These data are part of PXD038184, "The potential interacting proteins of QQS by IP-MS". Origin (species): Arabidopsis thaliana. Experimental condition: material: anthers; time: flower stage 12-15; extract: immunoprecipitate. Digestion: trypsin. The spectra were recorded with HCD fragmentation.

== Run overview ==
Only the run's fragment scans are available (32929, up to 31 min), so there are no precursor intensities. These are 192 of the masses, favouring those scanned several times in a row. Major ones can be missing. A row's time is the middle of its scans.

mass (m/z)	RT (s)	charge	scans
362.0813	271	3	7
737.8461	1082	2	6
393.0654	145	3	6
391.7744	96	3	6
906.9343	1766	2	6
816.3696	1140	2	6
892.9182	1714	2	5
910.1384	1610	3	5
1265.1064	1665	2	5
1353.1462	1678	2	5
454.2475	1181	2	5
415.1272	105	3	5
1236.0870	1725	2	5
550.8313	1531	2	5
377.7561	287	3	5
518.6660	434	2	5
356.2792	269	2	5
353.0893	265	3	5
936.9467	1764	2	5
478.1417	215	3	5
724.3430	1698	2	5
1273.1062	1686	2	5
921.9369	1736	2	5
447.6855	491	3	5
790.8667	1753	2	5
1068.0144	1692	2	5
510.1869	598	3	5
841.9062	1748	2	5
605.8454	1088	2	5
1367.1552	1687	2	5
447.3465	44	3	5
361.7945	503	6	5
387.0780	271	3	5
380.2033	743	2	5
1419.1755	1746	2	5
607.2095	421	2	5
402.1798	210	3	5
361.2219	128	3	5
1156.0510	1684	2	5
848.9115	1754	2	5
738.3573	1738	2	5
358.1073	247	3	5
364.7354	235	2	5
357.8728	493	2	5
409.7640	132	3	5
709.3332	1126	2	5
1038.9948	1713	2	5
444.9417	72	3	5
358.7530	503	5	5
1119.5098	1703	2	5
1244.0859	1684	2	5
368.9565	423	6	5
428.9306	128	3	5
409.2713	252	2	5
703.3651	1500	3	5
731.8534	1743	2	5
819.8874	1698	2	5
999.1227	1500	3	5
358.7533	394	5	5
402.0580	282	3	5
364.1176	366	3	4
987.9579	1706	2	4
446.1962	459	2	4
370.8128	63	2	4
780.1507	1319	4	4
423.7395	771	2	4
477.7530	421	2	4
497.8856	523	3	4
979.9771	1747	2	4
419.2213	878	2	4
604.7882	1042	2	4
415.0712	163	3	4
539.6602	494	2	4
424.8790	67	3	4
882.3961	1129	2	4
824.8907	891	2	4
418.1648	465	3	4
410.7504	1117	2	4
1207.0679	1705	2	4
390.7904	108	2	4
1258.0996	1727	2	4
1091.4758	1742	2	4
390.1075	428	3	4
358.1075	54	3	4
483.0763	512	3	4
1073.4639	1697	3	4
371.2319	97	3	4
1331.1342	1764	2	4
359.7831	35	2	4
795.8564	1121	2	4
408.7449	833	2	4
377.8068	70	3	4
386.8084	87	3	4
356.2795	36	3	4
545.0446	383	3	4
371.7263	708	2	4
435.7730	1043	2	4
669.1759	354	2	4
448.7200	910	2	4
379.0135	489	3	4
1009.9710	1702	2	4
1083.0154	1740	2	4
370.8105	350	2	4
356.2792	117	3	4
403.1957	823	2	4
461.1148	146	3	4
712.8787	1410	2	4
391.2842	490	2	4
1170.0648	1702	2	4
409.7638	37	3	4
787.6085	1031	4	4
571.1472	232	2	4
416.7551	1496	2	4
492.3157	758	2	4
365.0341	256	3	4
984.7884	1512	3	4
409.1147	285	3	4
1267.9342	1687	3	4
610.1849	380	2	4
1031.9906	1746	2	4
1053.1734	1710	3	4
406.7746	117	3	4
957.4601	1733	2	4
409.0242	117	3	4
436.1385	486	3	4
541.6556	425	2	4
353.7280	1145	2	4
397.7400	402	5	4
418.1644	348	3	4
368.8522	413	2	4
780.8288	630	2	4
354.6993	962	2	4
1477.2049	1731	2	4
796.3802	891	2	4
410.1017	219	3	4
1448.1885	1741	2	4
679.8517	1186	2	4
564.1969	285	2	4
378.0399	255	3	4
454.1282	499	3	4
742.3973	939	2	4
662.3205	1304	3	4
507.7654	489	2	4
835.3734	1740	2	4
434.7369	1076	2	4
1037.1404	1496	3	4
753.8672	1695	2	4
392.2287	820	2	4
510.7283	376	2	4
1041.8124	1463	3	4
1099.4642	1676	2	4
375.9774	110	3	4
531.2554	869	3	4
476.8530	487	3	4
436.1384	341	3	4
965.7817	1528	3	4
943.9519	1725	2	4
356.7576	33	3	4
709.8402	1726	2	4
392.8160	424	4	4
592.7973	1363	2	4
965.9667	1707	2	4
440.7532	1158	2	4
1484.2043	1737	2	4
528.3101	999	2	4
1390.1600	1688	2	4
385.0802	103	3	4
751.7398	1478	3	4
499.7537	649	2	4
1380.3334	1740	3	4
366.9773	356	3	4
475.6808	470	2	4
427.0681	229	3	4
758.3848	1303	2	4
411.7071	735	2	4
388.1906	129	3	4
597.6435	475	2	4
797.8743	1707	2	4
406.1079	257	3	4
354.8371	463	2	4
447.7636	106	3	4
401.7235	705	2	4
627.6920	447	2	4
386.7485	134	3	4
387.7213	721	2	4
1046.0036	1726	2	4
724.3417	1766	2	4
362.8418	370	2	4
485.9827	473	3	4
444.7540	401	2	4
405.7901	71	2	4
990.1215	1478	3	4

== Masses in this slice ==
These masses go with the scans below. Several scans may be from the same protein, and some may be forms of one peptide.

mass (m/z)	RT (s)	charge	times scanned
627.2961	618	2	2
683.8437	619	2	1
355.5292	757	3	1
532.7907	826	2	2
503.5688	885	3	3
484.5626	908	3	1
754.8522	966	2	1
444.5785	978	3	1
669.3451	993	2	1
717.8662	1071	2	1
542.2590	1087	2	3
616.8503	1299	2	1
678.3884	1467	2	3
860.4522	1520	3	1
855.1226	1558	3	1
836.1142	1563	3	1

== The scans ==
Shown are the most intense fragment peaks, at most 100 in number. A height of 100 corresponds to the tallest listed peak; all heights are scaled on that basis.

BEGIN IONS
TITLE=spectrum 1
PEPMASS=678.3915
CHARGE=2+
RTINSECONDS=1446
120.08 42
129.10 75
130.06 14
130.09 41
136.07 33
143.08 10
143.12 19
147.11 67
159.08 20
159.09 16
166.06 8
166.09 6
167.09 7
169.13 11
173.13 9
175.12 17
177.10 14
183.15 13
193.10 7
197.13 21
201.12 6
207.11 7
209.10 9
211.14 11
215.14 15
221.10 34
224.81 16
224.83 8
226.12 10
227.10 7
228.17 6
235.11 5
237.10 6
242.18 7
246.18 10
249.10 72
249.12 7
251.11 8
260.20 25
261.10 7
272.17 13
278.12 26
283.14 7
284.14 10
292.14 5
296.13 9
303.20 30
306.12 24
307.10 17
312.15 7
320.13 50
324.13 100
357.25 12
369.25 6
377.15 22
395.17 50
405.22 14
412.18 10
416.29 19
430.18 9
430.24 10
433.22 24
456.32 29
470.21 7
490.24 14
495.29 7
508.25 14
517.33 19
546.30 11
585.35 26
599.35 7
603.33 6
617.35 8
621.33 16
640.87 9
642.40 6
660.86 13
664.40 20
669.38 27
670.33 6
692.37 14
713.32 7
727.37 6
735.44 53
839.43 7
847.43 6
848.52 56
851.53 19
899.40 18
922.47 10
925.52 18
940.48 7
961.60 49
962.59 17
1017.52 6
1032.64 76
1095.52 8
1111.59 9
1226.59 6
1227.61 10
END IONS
Fragment assignments:
147.11 y1 +K
246.18 y2 +V
303.20 y3 +G
416.29 y4 +L
517.33 y5 +T
664.40 y6 +F
735.44 y7 +A
848.52 y8 +L
961.60 y9 +L
1032.64 y10 +A
585.35 y11++ +H
324.13 b2 +[Carbamidomethyl]-EH
395.17 b3 +A
508.25 b4 +L
621.33 b5 +L
692.37 b6 +A
839.43 b7 +F
940.48 b8 +T
129.10 y1-H2O
130.09 y1-NH3
228.17 y2-H2O
306.12 b2-H2O
377.15 b3-H2O
490.24 b4-H2O
922.47 b8-H2O
159.08 a1
296.13 a2
669.38 precursor-H2O++
197.13 int TL-H2O
209.10 int HA
215.14 int TL
249.12 int FT
369.25 int ALLA
120.08 F immonium
Leading candidate: [Carbamidomethyl]-EHALLAFTLGVK
How sure: moderate
Competing matches: E[Carbamidomethyl]HALLAFTLGVK (very low)
Source protein: Elongation factor 1-alpha 1 (A1, P0DH99)

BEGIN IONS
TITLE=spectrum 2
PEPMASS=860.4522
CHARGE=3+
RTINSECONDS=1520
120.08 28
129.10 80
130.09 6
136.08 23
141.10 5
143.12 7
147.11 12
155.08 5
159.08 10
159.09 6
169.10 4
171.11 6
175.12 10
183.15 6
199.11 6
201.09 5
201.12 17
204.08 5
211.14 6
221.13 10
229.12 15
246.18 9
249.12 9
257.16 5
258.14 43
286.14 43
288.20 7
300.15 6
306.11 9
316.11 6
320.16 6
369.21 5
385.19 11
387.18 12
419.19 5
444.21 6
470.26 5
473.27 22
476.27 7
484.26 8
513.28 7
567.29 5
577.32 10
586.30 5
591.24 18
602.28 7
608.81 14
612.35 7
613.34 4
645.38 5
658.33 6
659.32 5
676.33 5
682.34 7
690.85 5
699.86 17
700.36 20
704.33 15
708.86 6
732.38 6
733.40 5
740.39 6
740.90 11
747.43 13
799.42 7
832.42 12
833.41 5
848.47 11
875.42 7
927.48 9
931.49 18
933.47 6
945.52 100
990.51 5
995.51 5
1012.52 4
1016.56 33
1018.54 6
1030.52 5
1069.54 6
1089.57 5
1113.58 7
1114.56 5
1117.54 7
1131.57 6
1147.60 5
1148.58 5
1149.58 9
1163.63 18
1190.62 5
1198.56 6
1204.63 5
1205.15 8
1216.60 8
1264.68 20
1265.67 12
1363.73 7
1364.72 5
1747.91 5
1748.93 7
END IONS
Fragment assignments:
147.11 y1 +K
246.18 y2 +V
476.27 y4 +TE
577.32 y5 +T
747.43 y7 +GL
848.47 y8 +T
945.52 y9 +P
473.27 y9++
1016.56 y10 +A
1163.63 y11 +F
1264.68 y12 +T
1363.73 y13 +V
1747.91 y17
1147.60 y22++
286.14 b2 +[Carbamidomethyl]-VE
387.18 b3 +T
444.21 b4 +G
591.24 b5 +M[Oxidation]
704.33 b6 +I
832.42 b7 +K
1117.54 b10 +PGM
1216.60 b11 +V
608.81 b11++
658.33 b12++ +V
708.86 b13++ +T
130.09 y1-NH3
699.86 b13-H2O++
700.36 b13-NH3++
129.10 a1
258.14 a2
141.10 int AP-CO
143.12 int GL-CO
155.08 int PG
159.08 int TG
169.10 int AP
171.11 int GL
199.11 int PT
201.12 int VT
221.13 int TF-CO
229.12 int EV
249.12 int TF
306.11 int TGM[Oxidation]
320.16 int TFA
369.21 int PTGL
385.19 int PGMV
419.19 int TGM[Oxidation]I
470.26 int PTGLT
484.26 int PGMVV
120.08 F immonium
Leading candidate: [Carbamidomethyl]-VETGM[Oxidation]IKPGMVVTFAPTGLTTEVK
How sure: low
Competing matches: VE[Carbamidomethyl]TGM[Oxidation]IKPGMVVTFAPTGLTTEVK (very low)
Source protein: Elongation factor 1-alpha 1 (A1, P0DH99), if the peptide is right

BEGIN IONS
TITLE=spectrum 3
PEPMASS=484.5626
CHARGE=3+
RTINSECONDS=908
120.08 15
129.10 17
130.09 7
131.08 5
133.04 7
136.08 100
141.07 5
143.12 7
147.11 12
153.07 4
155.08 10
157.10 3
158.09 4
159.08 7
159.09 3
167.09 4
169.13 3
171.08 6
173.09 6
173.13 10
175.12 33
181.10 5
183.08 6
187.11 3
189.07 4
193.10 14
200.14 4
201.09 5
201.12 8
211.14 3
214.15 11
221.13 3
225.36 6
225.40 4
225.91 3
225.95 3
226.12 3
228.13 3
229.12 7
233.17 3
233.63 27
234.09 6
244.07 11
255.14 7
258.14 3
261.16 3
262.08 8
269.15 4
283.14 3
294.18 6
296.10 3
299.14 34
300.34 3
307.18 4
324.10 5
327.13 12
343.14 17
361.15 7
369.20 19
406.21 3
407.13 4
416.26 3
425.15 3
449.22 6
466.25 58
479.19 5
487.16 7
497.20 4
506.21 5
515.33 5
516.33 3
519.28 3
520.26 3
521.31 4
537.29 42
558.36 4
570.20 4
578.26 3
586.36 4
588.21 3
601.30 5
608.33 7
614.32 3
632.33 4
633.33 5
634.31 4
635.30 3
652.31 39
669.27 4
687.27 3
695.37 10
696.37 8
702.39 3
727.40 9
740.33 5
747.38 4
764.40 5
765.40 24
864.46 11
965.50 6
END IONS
Fragment assignments:
175.12 y1 +R
369.20 y3 +GH
466.25 y4 +P
233.63 y4++
537.29 y5 +A
269.15 y5++
652.31 y6 +D
765.40 y7 +I
864.46 y8 +V
327.13 b2 +YY
487.16 b3 +C[Carbamidomethyl]
588.21 b4 +T
158.09 y1-NH3
449.22 y4-NH3
520.26 y5-NH3
634.31 y6-H2O
570.20 b4-H2O
669.27 b5-H2O
299.14 a2
155.08 int PG
173.13 int TV-CO
201.12 int TV
226.12 int APG
229.12 int ID
234.09 int C[Carbamidomethyl]T-CO
244.07 int C[Carbamidomethyl]T-H2O
262.08 int C[Carbamidomethyl]T
324.10 int YC[Carbamidomethyl]
343.14 int C[Carbamidomethyl]TV-H2O
361.15 int C[Carbamidomethyl]TV
407.13 int YC[Carbamidomethyl]T-H2O
425.15 int YC[Carbamidomethyl]T
133.04 C(cam) immonium
136.08 Y immonium
Leading candidate: YYC[Carbamidomethyl]TVIDAPGHR
How sure: very high
Source protein: Elongation factor 1-alpha 1 (A1, P0DH99)

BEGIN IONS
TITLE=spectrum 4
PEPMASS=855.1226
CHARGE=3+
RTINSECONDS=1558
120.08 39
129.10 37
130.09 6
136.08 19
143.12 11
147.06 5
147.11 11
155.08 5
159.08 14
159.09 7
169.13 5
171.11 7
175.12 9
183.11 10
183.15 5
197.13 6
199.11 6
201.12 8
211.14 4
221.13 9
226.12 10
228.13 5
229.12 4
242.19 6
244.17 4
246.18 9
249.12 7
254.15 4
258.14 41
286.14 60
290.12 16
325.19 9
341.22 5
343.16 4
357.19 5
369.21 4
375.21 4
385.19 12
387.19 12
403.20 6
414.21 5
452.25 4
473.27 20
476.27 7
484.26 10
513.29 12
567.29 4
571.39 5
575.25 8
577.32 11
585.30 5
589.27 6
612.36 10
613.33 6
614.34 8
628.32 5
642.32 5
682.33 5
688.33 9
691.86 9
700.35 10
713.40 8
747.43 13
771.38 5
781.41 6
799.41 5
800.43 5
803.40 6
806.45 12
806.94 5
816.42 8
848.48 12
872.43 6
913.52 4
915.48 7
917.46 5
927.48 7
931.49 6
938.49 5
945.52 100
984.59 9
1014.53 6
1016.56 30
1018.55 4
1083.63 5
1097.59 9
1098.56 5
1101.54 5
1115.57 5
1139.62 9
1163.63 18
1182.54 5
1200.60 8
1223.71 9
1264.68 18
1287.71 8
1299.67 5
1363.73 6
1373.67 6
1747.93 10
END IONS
Fragment assignments:
147.11 y1 +K
246.18 y2 +V
476.27 y4 +TE
577.32 y5 +T
747.43 y7 +GL
848.48 y8 +T
945.52 y9 +P
473.27 y9++
1016.56 y10 +A
1163.63 y11 +F
1264.68 y12 +T
1363.73 y13 +V
1747.93 y17
1139.62 y22++
286.14 b2 +[Carbamidomethyl]-VE
387.19 b3 +T
575.25 b5 +GM
688.33 b6 +I
816.42 b7 +K
1101.54 b10 +PGM
1200.60 b11 +V
1299.67 b12 +V
130.09 y1-NH3
799.41 b7-NH3
691.86 b13-H2O++
129.10 a1
258.14 a2
143.12 int GL-CO
155.08 int PG
159.08 int TG
171.11 int GL
183.11 int VT-H2O
199.11 int PT
201.12 int VT
221.13 int TF-CO
229.12 int EV
242.19 int IK
249.12 int TF
290.12 int TGM
369.21 int PTGL
385.19 int PGMV
403.20 int TGMI
414.21 int KPGM
484.26 int PGMVV
120.08 F immonium
Leading candidate: [Carbamidomethyl]-VETGMIKPGMVVTFAPTGLTTEVK
How sure: low
Competing matches: VE[Carbamidomethyl]TGMIKPGMVVTFAPTGLTTEVK (very low)
Source protein: Elongation factor 1-alpha 1 (A1, P0DH99), if the peptide is right

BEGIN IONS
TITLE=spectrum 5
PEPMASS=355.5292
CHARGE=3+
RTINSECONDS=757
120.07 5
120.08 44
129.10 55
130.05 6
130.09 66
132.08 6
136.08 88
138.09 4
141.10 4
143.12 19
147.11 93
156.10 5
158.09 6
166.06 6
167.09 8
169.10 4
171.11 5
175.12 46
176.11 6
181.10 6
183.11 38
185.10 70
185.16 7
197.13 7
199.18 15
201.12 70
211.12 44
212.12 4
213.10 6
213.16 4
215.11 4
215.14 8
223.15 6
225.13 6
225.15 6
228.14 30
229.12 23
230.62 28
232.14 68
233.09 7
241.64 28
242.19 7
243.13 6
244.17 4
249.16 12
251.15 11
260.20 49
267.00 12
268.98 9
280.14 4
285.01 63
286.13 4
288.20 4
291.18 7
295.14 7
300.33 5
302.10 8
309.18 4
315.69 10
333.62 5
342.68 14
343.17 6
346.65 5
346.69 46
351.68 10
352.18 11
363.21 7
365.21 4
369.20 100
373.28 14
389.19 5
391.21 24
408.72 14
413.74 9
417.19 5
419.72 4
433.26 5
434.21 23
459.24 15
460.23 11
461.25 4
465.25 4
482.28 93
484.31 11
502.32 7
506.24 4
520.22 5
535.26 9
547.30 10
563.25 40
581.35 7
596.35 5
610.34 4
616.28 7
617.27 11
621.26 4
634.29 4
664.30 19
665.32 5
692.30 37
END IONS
Fragment assignments:
147.11 y1 +K
260.20 y2 +I
373.28 y3 +I
502.32 y4 +E
228.14 b2 +AR
391.21 b3 +Y
563.25 b4 +D[Carbamidomethyl]
692.30 b5 +E
346.65 b5++
129.10 y1-H2O
130.09 y1-NH3
242.19 y2-H2O
484.31 y4-H2O
211.12 b2-NH3
363.21 a3
535.26 a4
664.30 a5
621.26 int RYD[Carbamidomethyl]E
136.08 Y immonium
Leading candidate: ARYD[Carbamidomethyl]EIIK
How sure: moderate
Source protein: Elongation factor 1-alpha 1 (A1, P0DH99), if the peptide is right

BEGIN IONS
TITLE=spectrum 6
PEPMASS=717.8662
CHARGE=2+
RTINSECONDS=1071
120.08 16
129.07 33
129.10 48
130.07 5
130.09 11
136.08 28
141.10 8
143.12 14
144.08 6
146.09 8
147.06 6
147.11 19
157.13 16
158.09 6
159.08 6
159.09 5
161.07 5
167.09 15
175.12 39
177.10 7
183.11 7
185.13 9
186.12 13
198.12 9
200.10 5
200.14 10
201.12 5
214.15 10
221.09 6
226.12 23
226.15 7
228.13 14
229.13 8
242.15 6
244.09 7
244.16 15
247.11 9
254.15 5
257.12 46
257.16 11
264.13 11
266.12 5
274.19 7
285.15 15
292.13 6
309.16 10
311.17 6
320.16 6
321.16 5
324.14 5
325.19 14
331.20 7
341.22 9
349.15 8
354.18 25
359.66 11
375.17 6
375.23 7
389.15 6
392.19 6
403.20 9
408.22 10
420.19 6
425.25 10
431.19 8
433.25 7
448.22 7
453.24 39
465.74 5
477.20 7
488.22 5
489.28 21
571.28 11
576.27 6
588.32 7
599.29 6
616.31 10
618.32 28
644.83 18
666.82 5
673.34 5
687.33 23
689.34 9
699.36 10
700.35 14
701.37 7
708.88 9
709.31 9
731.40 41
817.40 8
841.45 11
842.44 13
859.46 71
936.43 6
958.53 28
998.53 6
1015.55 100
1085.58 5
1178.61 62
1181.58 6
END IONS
Fragment assignments:
175.12 y1 +R
274.19 y2 +V
375.23 y3 +T
489.28 y4 +N
618.32 y5 +E
731.40 y6 +L
859.46 y7 +Q
958.53 y8 +V
1015.55 y9 +G
1178.61 y10 +Y
129.07 b2 +GA
257.12 b3 +Q
420.19 b4 +Y
477.20 b5 +G
576.27 b6 +V
158.09 y1-NH3
257.16 y2-NH3
841.45 y7-H2O
842.44 y7-NH3
998.53 y9-NH3
644.83 y11-H2O++
229.13 a3
392.19 a4
183.11 int TV-H2O
200.10 int AQ
200.14 int VQ-CO
201.12 int TV
214.15 int QL-CO
221.09 int YG
228.13 int VQ
242.15 int QL
244.09 int EN
264.13 int QY-CO
285.15 int GVQ
292.13 int QY
320.16 int YGV
341.22 int VQL
349.15 int QYG
448.22 int QYGV
136.08 Y immonium
Leading candidate: GAQYGVQLENTVR
How sure: high
Source protein: Probable chalcone--flavanone isomerase 3 (CHI3, Q8VZW3)

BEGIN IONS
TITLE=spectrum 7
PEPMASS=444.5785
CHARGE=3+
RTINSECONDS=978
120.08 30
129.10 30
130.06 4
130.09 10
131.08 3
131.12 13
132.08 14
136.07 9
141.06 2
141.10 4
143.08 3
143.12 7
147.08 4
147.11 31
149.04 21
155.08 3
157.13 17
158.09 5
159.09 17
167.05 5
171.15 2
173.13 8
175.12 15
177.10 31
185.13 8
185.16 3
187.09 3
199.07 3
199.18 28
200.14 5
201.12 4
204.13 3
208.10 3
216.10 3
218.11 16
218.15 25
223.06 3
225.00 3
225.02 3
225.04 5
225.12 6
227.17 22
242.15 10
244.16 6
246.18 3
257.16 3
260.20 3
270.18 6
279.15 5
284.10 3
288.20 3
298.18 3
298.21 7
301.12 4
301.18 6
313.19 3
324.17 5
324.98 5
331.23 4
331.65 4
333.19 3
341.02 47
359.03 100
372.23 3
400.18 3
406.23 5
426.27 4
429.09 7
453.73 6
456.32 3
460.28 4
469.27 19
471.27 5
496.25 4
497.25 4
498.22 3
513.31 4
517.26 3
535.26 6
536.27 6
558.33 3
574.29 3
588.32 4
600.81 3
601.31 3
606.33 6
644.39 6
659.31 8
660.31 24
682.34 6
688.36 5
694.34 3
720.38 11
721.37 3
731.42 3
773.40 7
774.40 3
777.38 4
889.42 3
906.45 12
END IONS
Fragment assignments:
147.11 y1 +K
244.16 y2 +P
301.18 y3 +G
372.23 y4 +A
469.27 y5 +P
606.33 y6 +H
720.38 y7 +N
906.45 y8 +W
453.73 y8++
242.15 b2 +LQ
313.19 b3 +A
426.27 b4 +L
129.10 y1-H2O
130.09 y1-NH3
889.42 y8-NH3
601.31 y11-NH3++
225.12 b2-NH3
536.27 b10-NH3++
159.09 W immonium
Leading candidate: LQALWNHPAGPK
How sure: low
Competing matches: LQAIWNHPAGPK (low)
Source protein: Mitochondrial pyruvate carrier 2 (MPC2, Q8L7H8) (or a close relative)

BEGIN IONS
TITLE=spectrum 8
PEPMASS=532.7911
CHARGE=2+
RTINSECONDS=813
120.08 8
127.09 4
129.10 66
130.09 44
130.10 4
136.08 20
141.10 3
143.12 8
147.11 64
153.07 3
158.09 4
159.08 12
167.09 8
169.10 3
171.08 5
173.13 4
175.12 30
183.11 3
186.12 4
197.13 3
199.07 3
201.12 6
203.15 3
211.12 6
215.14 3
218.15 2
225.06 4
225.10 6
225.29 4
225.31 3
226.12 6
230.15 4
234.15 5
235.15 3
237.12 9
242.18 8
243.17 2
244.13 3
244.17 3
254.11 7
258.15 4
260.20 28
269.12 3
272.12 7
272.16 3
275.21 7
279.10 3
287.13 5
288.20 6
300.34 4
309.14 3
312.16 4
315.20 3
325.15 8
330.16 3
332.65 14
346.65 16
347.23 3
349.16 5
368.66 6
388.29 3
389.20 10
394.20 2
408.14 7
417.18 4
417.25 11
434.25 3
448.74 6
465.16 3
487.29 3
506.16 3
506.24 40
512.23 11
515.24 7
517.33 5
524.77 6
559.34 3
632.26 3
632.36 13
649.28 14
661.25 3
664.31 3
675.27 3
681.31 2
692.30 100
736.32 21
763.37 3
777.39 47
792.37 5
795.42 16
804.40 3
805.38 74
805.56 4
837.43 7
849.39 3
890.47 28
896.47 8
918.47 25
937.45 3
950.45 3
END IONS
Fragment assignments:
147.11 y1 +K
260.20 y2 +I
559.34 y4 +E[Carbamidomethyl]I
506.24 b4
692.30 b5 +E[Carbamidomethyl]
346.65 b5++
805.38 b6 +I
918.47 b7 +I
129.10 y1-H2O
130.09 y1-NH3
242.18 y2-H2O
243.17 y2-NH3
211.12 b2-NH3
675.27 b5-NH3
664.31 a5
777.39 a6
890.47 a7
279.10 int YD
465.16 int YDE[Carbamidomethyl]
136.08 Y immonium
Leading candidate: ARYDE[Carbamidomethyl]IIK
How sure: high
Source protein: Elongation factor 1-alpha 1 (A1, P0DH99)

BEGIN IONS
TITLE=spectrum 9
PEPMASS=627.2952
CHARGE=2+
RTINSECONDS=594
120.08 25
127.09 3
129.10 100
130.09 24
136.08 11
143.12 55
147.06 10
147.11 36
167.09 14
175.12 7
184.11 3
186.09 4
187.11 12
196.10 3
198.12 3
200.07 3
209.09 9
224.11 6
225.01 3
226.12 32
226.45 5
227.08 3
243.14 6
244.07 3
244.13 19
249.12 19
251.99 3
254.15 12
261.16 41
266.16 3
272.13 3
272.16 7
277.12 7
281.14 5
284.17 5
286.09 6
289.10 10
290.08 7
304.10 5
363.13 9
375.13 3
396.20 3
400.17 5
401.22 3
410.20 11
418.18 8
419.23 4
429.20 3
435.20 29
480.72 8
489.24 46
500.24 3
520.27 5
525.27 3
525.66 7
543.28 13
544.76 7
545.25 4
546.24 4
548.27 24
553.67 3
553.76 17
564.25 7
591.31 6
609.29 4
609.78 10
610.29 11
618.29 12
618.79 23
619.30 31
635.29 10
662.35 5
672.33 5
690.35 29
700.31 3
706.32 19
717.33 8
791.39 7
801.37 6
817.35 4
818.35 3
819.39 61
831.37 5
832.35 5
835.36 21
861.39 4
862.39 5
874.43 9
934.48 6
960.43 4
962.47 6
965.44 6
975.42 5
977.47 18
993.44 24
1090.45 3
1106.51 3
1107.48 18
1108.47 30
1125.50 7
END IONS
Fragment assignments:
147.11 y1 +K
261.16 y2 +N
977.47 y8
489.24 y8++
1106.51 y9 +E
553.76 y9++
277.12 b2 +FE
862.39 b7
993.44 b8 +M
1107.48 b9 +N
129.10 y1-H2O
130.09 y1-NH3
243.14 y2-H2O
244.13 y2-NH3
831.37 y7-H2O
832.35 y7-NH3
480.72 y8-NH3++
544.76 y9-H2O++
545.25 y9-NH3++
975.42 b8-H2O
1090.45 b9-NH3
249.12 a2
965.44 a8
618.29 precursor-H2O++
618.79 precursor-NH3++
375.13 int EMN
120.08 F immonium
Leading candidate: FEKE[Carbamidomethyl]AAEMNK
How sure: very low
Competing matches: FEKEAAE[Carbamidomethyl]MNK (very low)
Source protein: Elongation factor 1-alpha 1 (A1, P0DH99), if the peptide is right

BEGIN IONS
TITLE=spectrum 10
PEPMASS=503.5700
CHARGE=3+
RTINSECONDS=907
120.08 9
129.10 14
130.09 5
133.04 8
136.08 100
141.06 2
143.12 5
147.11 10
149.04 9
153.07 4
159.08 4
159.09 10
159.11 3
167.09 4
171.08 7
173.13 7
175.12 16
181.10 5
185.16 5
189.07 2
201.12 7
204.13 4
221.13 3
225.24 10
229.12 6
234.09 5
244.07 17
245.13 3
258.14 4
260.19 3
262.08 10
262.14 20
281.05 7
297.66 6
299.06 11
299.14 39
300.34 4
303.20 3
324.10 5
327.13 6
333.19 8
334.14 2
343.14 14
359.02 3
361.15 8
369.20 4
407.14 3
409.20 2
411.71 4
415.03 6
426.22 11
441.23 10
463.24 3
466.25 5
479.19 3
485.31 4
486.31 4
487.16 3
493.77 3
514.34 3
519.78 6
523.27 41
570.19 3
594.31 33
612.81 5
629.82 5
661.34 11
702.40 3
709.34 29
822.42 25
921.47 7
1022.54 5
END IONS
Against scan 3, the neutral mass is about 57.02 Da heavier. Shared peaks include that scan's b2, b3 and y1. Shifted by that mass, divided by the ion's charge: scan 3's y3 to 426.22, y4 to 523.27, y4++ to 262.14, y5 to 594.31, y5++ to 297.66.
Fragment assignments:
175.12 y1 +R
369.20 y2 +H[Carbamidomethyl]
426.22 y3 +G
523.27 y4 +P
262.14 y4++
594.31 y5 +A
297.66 y5++
709.34 y6 +D
822.42 y7 +I
411.71 y7++
921.47 y8 +V
1022.54 y9 +T
327.13 b2 +YY
487.16 b3 +C[Carbamidomethyl]
409.20 y3-NH3
570.19 b4-H2O
299.14 a2
173.13 int TV-CO
201.12 int TV
229.12 int ID
234.09 int C[Carbamidomethyl]T-CO
244.07 int C[Carbamidomethyl]T-H2O
262.08 int C[Carbamidomethyl]T
324.10 int YC[Carbamidomethyl]
343.14 int C[Carbamidomethyl]TV-H2O
361.15 int C[Carbamidomethyl]TV
133.04 C(cam) immonium
136.08 Y immonium
Leading candidate: YYC[Carbamidomethyl]TVIDAPGH[Carbamidomethyl]R
How sure: high
Source protein: Elongation factor 1-alpha 1 (A1, P0DH99)

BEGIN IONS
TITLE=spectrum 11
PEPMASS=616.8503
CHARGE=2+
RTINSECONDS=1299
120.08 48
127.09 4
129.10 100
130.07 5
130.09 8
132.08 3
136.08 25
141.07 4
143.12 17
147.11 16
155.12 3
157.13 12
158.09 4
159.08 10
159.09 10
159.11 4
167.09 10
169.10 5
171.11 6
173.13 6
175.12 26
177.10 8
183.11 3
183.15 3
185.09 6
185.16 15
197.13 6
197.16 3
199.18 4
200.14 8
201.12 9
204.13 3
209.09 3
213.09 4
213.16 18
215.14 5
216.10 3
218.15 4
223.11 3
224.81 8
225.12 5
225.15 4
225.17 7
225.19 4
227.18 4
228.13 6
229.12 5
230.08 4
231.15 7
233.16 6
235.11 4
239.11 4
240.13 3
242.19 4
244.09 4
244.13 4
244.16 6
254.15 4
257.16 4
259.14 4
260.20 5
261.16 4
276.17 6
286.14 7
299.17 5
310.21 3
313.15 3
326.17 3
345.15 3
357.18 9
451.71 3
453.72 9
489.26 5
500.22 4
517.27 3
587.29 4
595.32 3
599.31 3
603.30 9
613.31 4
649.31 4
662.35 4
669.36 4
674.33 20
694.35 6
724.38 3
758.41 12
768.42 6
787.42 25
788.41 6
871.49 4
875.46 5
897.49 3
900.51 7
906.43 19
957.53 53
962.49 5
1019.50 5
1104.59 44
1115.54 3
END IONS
Fragment assignments:
175.12 y1 +R
489.26 y3 +WQ
603.30 y4 +N
674.33 y5 +A
787.42 y6 +L
900.51 y7 +L
957.53 y8 +G
1104.59 y9 +F
276.17 b2 +KF
158.09 y1-NH3
259.14 b2-NH3
299.17 int LAN
500.22 int ANWQ
120.08 F immonium
159.09 W immonium
Leading candidate: KFGLLANWQR
How sure: very high
Source protein: Ubiquitin-conjugating enzyme E2 variant 1D (UEV1D, Q9SVD7)

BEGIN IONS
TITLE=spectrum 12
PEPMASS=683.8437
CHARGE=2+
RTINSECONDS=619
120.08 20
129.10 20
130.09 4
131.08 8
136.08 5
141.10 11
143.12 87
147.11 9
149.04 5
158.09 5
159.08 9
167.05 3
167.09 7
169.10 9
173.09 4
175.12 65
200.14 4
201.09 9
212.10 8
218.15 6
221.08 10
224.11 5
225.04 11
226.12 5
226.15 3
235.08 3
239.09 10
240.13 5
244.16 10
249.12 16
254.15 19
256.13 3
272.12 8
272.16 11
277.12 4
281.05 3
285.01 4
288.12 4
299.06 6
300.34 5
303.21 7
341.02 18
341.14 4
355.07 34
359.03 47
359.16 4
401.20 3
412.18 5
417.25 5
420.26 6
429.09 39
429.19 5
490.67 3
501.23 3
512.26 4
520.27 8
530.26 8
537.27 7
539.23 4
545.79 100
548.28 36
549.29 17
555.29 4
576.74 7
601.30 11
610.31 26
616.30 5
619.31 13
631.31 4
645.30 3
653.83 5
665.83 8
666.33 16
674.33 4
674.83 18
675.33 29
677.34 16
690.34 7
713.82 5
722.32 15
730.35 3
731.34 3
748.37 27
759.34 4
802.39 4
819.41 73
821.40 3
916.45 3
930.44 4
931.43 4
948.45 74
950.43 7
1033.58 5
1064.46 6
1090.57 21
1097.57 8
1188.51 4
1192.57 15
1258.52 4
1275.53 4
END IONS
Fragment assignments:
175.12 y1 +R
303.21 y2 +K
417.25 y3 +N
677.34 y5 +EM
748.37 y6 +A
819.41 y7 +A
948.45 y8 +E
1090.57 y9 +K[Methyl]
545.79 y9++
610.31 y10++ +E
277.12 b2 +FE
548.28 b4 +K[Methyl]E
619.31 b5 +A
690.34 b6 +A
950.43 b8 +EM
1064.46 b9 +N
1192.57 b10 +K
158.09 y1-NH3
731.34 y6-NH3
802.39 y7-NH3
401.20 y7-H2O++
930.44 y8-H2O
931.43 y8-NH3
537.27 y9-NH3++
530.26 b4-H2O
601.30 b5-H2O
249.12 a2
520.27 a4
674.83 precursor-H2O++
675.33 precursor-NH3++
173.09 int EA-CO
201.09 int EA
244.16 int EK[Methyl]-CO
254.15 int EK[Methyl]-H2O
272.12 int EAA
272.16 int EK[Methyl]
120.08 F immonium
Leading candidate: FEK[Methyl]EAAEMNKR
How sure: high
Source protein: Elongation factor 1-alpha 1 (A1, P0DH99)

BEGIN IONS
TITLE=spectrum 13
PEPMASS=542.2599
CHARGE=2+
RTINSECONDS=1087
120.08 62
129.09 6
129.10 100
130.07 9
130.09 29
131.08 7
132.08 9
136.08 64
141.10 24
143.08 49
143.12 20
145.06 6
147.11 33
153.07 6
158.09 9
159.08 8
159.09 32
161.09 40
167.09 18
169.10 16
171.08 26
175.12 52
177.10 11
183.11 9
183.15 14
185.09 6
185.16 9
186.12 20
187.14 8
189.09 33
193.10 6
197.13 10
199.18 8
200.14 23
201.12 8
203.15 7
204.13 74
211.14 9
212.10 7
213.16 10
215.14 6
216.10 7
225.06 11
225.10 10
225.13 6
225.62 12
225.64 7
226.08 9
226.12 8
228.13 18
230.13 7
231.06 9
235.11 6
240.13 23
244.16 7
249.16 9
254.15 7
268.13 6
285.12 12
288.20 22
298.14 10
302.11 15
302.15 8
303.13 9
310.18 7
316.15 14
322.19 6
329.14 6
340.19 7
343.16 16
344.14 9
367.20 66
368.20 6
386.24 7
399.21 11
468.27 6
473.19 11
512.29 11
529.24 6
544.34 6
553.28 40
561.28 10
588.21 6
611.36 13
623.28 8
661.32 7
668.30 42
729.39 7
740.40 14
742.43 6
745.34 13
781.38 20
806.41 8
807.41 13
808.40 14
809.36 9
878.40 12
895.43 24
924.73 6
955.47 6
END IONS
Fragment assignments: nothing assigned
Leading candidate: unknown

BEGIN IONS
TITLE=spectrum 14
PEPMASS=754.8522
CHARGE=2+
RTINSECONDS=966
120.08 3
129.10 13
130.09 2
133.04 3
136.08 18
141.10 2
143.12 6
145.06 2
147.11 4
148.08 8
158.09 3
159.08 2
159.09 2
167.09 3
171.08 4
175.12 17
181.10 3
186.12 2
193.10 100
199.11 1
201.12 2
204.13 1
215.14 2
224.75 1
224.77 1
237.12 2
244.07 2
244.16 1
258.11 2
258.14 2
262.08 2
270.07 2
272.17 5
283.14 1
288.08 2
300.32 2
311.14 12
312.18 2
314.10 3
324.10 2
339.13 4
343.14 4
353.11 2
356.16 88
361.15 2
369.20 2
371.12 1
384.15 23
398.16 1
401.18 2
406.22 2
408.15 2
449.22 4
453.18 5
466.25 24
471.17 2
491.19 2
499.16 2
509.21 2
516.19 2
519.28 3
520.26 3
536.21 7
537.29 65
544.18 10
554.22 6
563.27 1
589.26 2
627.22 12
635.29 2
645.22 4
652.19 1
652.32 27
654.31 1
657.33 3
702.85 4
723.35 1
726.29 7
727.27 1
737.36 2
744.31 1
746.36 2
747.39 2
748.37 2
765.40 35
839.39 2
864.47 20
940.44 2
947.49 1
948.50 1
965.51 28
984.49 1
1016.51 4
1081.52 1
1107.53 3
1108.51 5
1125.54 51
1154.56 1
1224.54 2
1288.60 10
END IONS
Relative to scan 3, this peptide measures about 57.02 Da heavier. The peaks in common include scan 3's y1, y3, y4, y5, y6, y7 and y8. Moved by the same mass: that scan's b2 to 384.15, b3 to 544.18, b4 to 645.22.
Fragment assignments:
175.12 y1 +R
312.18 y2 +H
369.20 y3 +G
466.25 y4 +P
537.29 y5 +A
652.32 y6 +D
765.40 y7 +I
864.47 y8 +V
965.51 y9 +T
1125.54 y10 +C[Carbamidomethyl]
563.27 y10++
1288.60 y11 +Y
384.15 b2 +[Carbamidomethyl]-YY
544.18 b3 +C[Carbamidomethyl]
645.22 b4 +T
744.31 b5 +V
158.09 y1-NH3
449.22 y4-NH3
520.26 y5-NH3
635.29 y6-NH3
747.39 y7-H2O
748.37 y7-NH3
1107.53 y10-H2O
1108.51 y10-NH3
627.22 b4-H2O
726.29 b5-H2O
193.10 a1
356.16 a2
516.19 a3
201.12 int TV
244.07 int C[Carbamidomethyl]T-H2O
262.08 int C[Carbamidomethyl]T
324.10 int YC[Carbamidomethyl]
343.14 int C[Carbamidomethyl]TV-H2O
361.15 int C[Carbamidomethyl]TV
133.04 C(cam) immonium
136.08 Y immonium
Leading candidate: [Carbamidomethyl]-YYC[Carbamidomethyl]TVIDAPGHR
How sure: high
Source protein: Elongation factor 1-alpha 1 (A1, P0DH99)

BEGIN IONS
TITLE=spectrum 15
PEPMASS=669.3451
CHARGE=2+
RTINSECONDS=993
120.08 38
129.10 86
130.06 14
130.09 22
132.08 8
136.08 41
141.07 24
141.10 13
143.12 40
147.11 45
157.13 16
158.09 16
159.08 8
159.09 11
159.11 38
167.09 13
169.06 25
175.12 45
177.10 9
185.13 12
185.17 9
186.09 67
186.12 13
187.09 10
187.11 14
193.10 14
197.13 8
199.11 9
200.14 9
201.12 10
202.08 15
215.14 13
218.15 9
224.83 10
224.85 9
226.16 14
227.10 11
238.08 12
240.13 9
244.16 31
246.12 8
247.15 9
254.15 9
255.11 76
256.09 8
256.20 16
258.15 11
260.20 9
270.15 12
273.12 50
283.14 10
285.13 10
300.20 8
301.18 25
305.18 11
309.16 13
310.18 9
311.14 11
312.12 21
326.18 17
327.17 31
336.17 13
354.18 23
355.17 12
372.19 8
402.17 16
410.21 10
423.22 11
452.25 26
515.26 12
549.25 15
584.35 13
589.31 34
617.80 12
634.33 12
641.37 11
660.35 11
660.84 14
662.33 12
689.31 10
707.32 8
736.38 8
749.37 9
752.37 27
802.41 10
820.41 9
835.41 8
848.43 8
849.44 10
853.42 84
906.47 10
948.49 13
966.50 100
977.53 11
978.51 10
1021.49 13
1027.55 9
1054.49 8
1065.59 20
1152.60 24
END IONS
Fragment assignments:
147.11 y1 +K
218.15 y2 +A
305.18 y3 +S
452.25 y4 +F
589.31 y5 +H
752.37 y6 +Y
853.42 y7 +T
966.50 y8 +I
1152.60 y10 +SV
186.09 b2 +AN
273.12 b3 +S
372.19 b4 +V
129.10 y1-H2O
130.09 y1-NH3
200.14 y2-H2O
201.12 y2-NH3
835.41 y7-H2O
948.49 y8-H2O
169.06 b2-NH3
255.11 b3-H2O
256.09 b3-NH3
354.18 b4-H2O
158.09 a2
141.07 int SA-H2O
159.08 int SA
159.11 int SV-CO
187.11 int SV
197.13 int IT-H2O
202.08 int NS
215.14 int IT
285.13 int HF
402.17 int TYH
515.26 int ITYH
549.25 int TYHF
120.08 F immonium
136.08 Y immonium
Leading candidate: ANSVITYHFSAK
How sure: very high
Source protein: Probable chalcone--flavanone isomerase 3 (CHI3, Q8VZW3)

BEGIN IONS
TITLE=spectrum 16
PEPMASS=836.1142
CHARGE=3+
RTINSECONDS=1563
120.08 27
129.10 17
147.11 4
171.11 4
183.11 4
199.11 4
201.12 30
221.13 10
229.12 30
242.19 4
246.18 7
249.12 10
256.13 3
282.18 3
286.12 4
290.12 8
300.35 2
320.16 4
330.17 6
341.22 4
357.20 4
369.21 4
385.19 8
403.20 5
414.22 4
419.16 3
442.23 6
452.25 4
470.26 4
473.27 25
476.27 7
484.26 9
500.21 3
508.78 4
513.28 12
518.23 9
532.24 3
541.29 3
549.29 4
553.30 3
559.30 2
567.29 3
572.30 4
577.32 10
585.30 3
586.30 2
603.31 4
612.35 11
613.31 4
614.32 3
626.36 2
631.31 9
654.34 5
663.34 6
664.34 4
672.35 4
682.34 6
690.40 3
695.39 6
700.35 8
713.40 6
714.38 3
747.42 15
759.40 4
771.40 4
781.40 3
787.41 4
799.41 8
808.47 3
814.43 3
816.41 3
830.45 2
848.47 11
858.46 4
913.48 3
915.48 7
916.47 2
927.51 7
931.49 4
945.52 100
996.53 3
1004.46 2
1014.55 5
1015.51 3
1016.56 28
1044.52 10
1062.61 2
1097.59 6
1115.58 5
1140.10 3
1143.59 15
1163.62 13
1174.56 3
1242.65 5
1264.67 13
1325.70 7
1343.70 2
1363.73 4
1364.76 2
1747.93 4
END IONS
Fragment assignments:
147.11 y1 +K
246.18 y2 +V
476.27 y4 +TE
577.32 y5 +T
690.40 y6 +L
747.42 y7 +G
848.47 y8 +T
945.52 y9 +P
473.27 y9++
1016.56 y10 +A
508.78 y10++
1163.62 y11 +F
1264.67 y12 +T
1363.73 y13 +V
1747.93 y17
229.12 b2 +VE
330.17 b3 +T
518.23 b5 +GM
631.31 b6 +I
759.40 b7 +K
913.48 b9 +PG
1044.52 b10 +M
1143.59 b11 +V
572.30 b11++
1242.65 b12 +V
1343.70 b13 +T
672.35 b13++
781.40 b15++ +FA
129.10 y1-H2O
559.30 y5-H2O
927.51 y9-H2O
500.21 b5-H2O
1325.70 b13-H2O
663.34 b13-H2O++
201.12 a2
603.31 a6
1115.58 a11
171.11 int GL
199.11 int PT
221.13 int TF-CO
242.19 int IK
249.12 int TF
256.13 int PTG
286.12 int PGM
290.12 int TGM
320.16 int TFA
369.21 int PTGL
385.19 int PGMV
403.20 int TGMI
414.22 int KPGM
419.16 int ETGM
470.26 int PTGLT
484.26 int PGMVV
585.30 int PGMVVT
120.08 F immonium
Leading candidate: VETGMIKPGMVVTFAPTGLTTEVK
How sure: very high
Source protein: Elongation factor 1-alpha 1 (A1, P0DH99)

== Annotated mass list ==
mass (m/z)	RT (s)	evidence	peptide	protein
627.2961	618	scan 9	FEKE[Carbamidomethyl]AAEMNK (only a guess)	A1, if the peptide is right
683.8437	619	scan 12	FEK[Methyl]EAAEMNKR	A1
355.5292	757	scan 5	ARYD[Carbamidomethyl]EIIK (uncertain)	A1, if the peptide is right
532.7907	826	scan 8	ARYDE[Carbamidomethyl]IIK	A1
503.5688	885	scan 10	YYC[Carbamidomethyl]TVIDAPGH[Carbamidomethyl]R	A1
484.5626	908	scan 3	YYC[Carbamidomethyl]TVIDAPGHR	A1
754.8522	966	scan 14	[Carbamidomethyl]-YYC[Carbamidomethyl]TVIDAPGHR	A1
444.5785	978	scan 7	LQALWNHPAGPK (I or L uncertain)	MPC2 (or a close relative)
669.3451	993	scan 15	ANSVITYHFSAK	CHI3
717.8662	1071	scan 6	GAQYGVQLENTVR	CHI3
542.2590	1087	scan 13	unknown	-
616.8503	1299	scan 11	KFGLLANWQR	UEV1D
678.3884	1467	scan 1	[Carbamidomethyl]-EHALLAFTLGVK (site uncertain)	A1
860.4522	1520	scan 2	[Carbamidomethyl]-VETGM[Oxidation]IKPGMVVTFAPTGLTTEVK (uncertain)	A1, if the peptide is right
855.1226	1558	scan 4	[Carbamidomethyl]-VETGMIKPGMVVTFAPTGLTTEVK (only a guess)	A1, if the peptide is right
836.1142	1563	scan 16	VETGMIKPGMVVTFAPTGLTTEVK	A1

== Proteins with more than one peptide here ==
- Scans 1, 3, 8, 10, 12, 14 and 16: 5 peptides of Elongation factor 1-alpha 1 (A1, P0DH99). These scans cover residues 42-52, 85-96, 135-146, 165-172 and 255-278 of its 449 residues. Scans 2, 4, 5 and 9 may belong here too.
- Scans 6 and 15: 2 peptides of Probable chalcone--flavanone isomerase 3 (CHI3, Q8VZW3). These scans cover residues 98-110 and 141-152 of its 209 residues.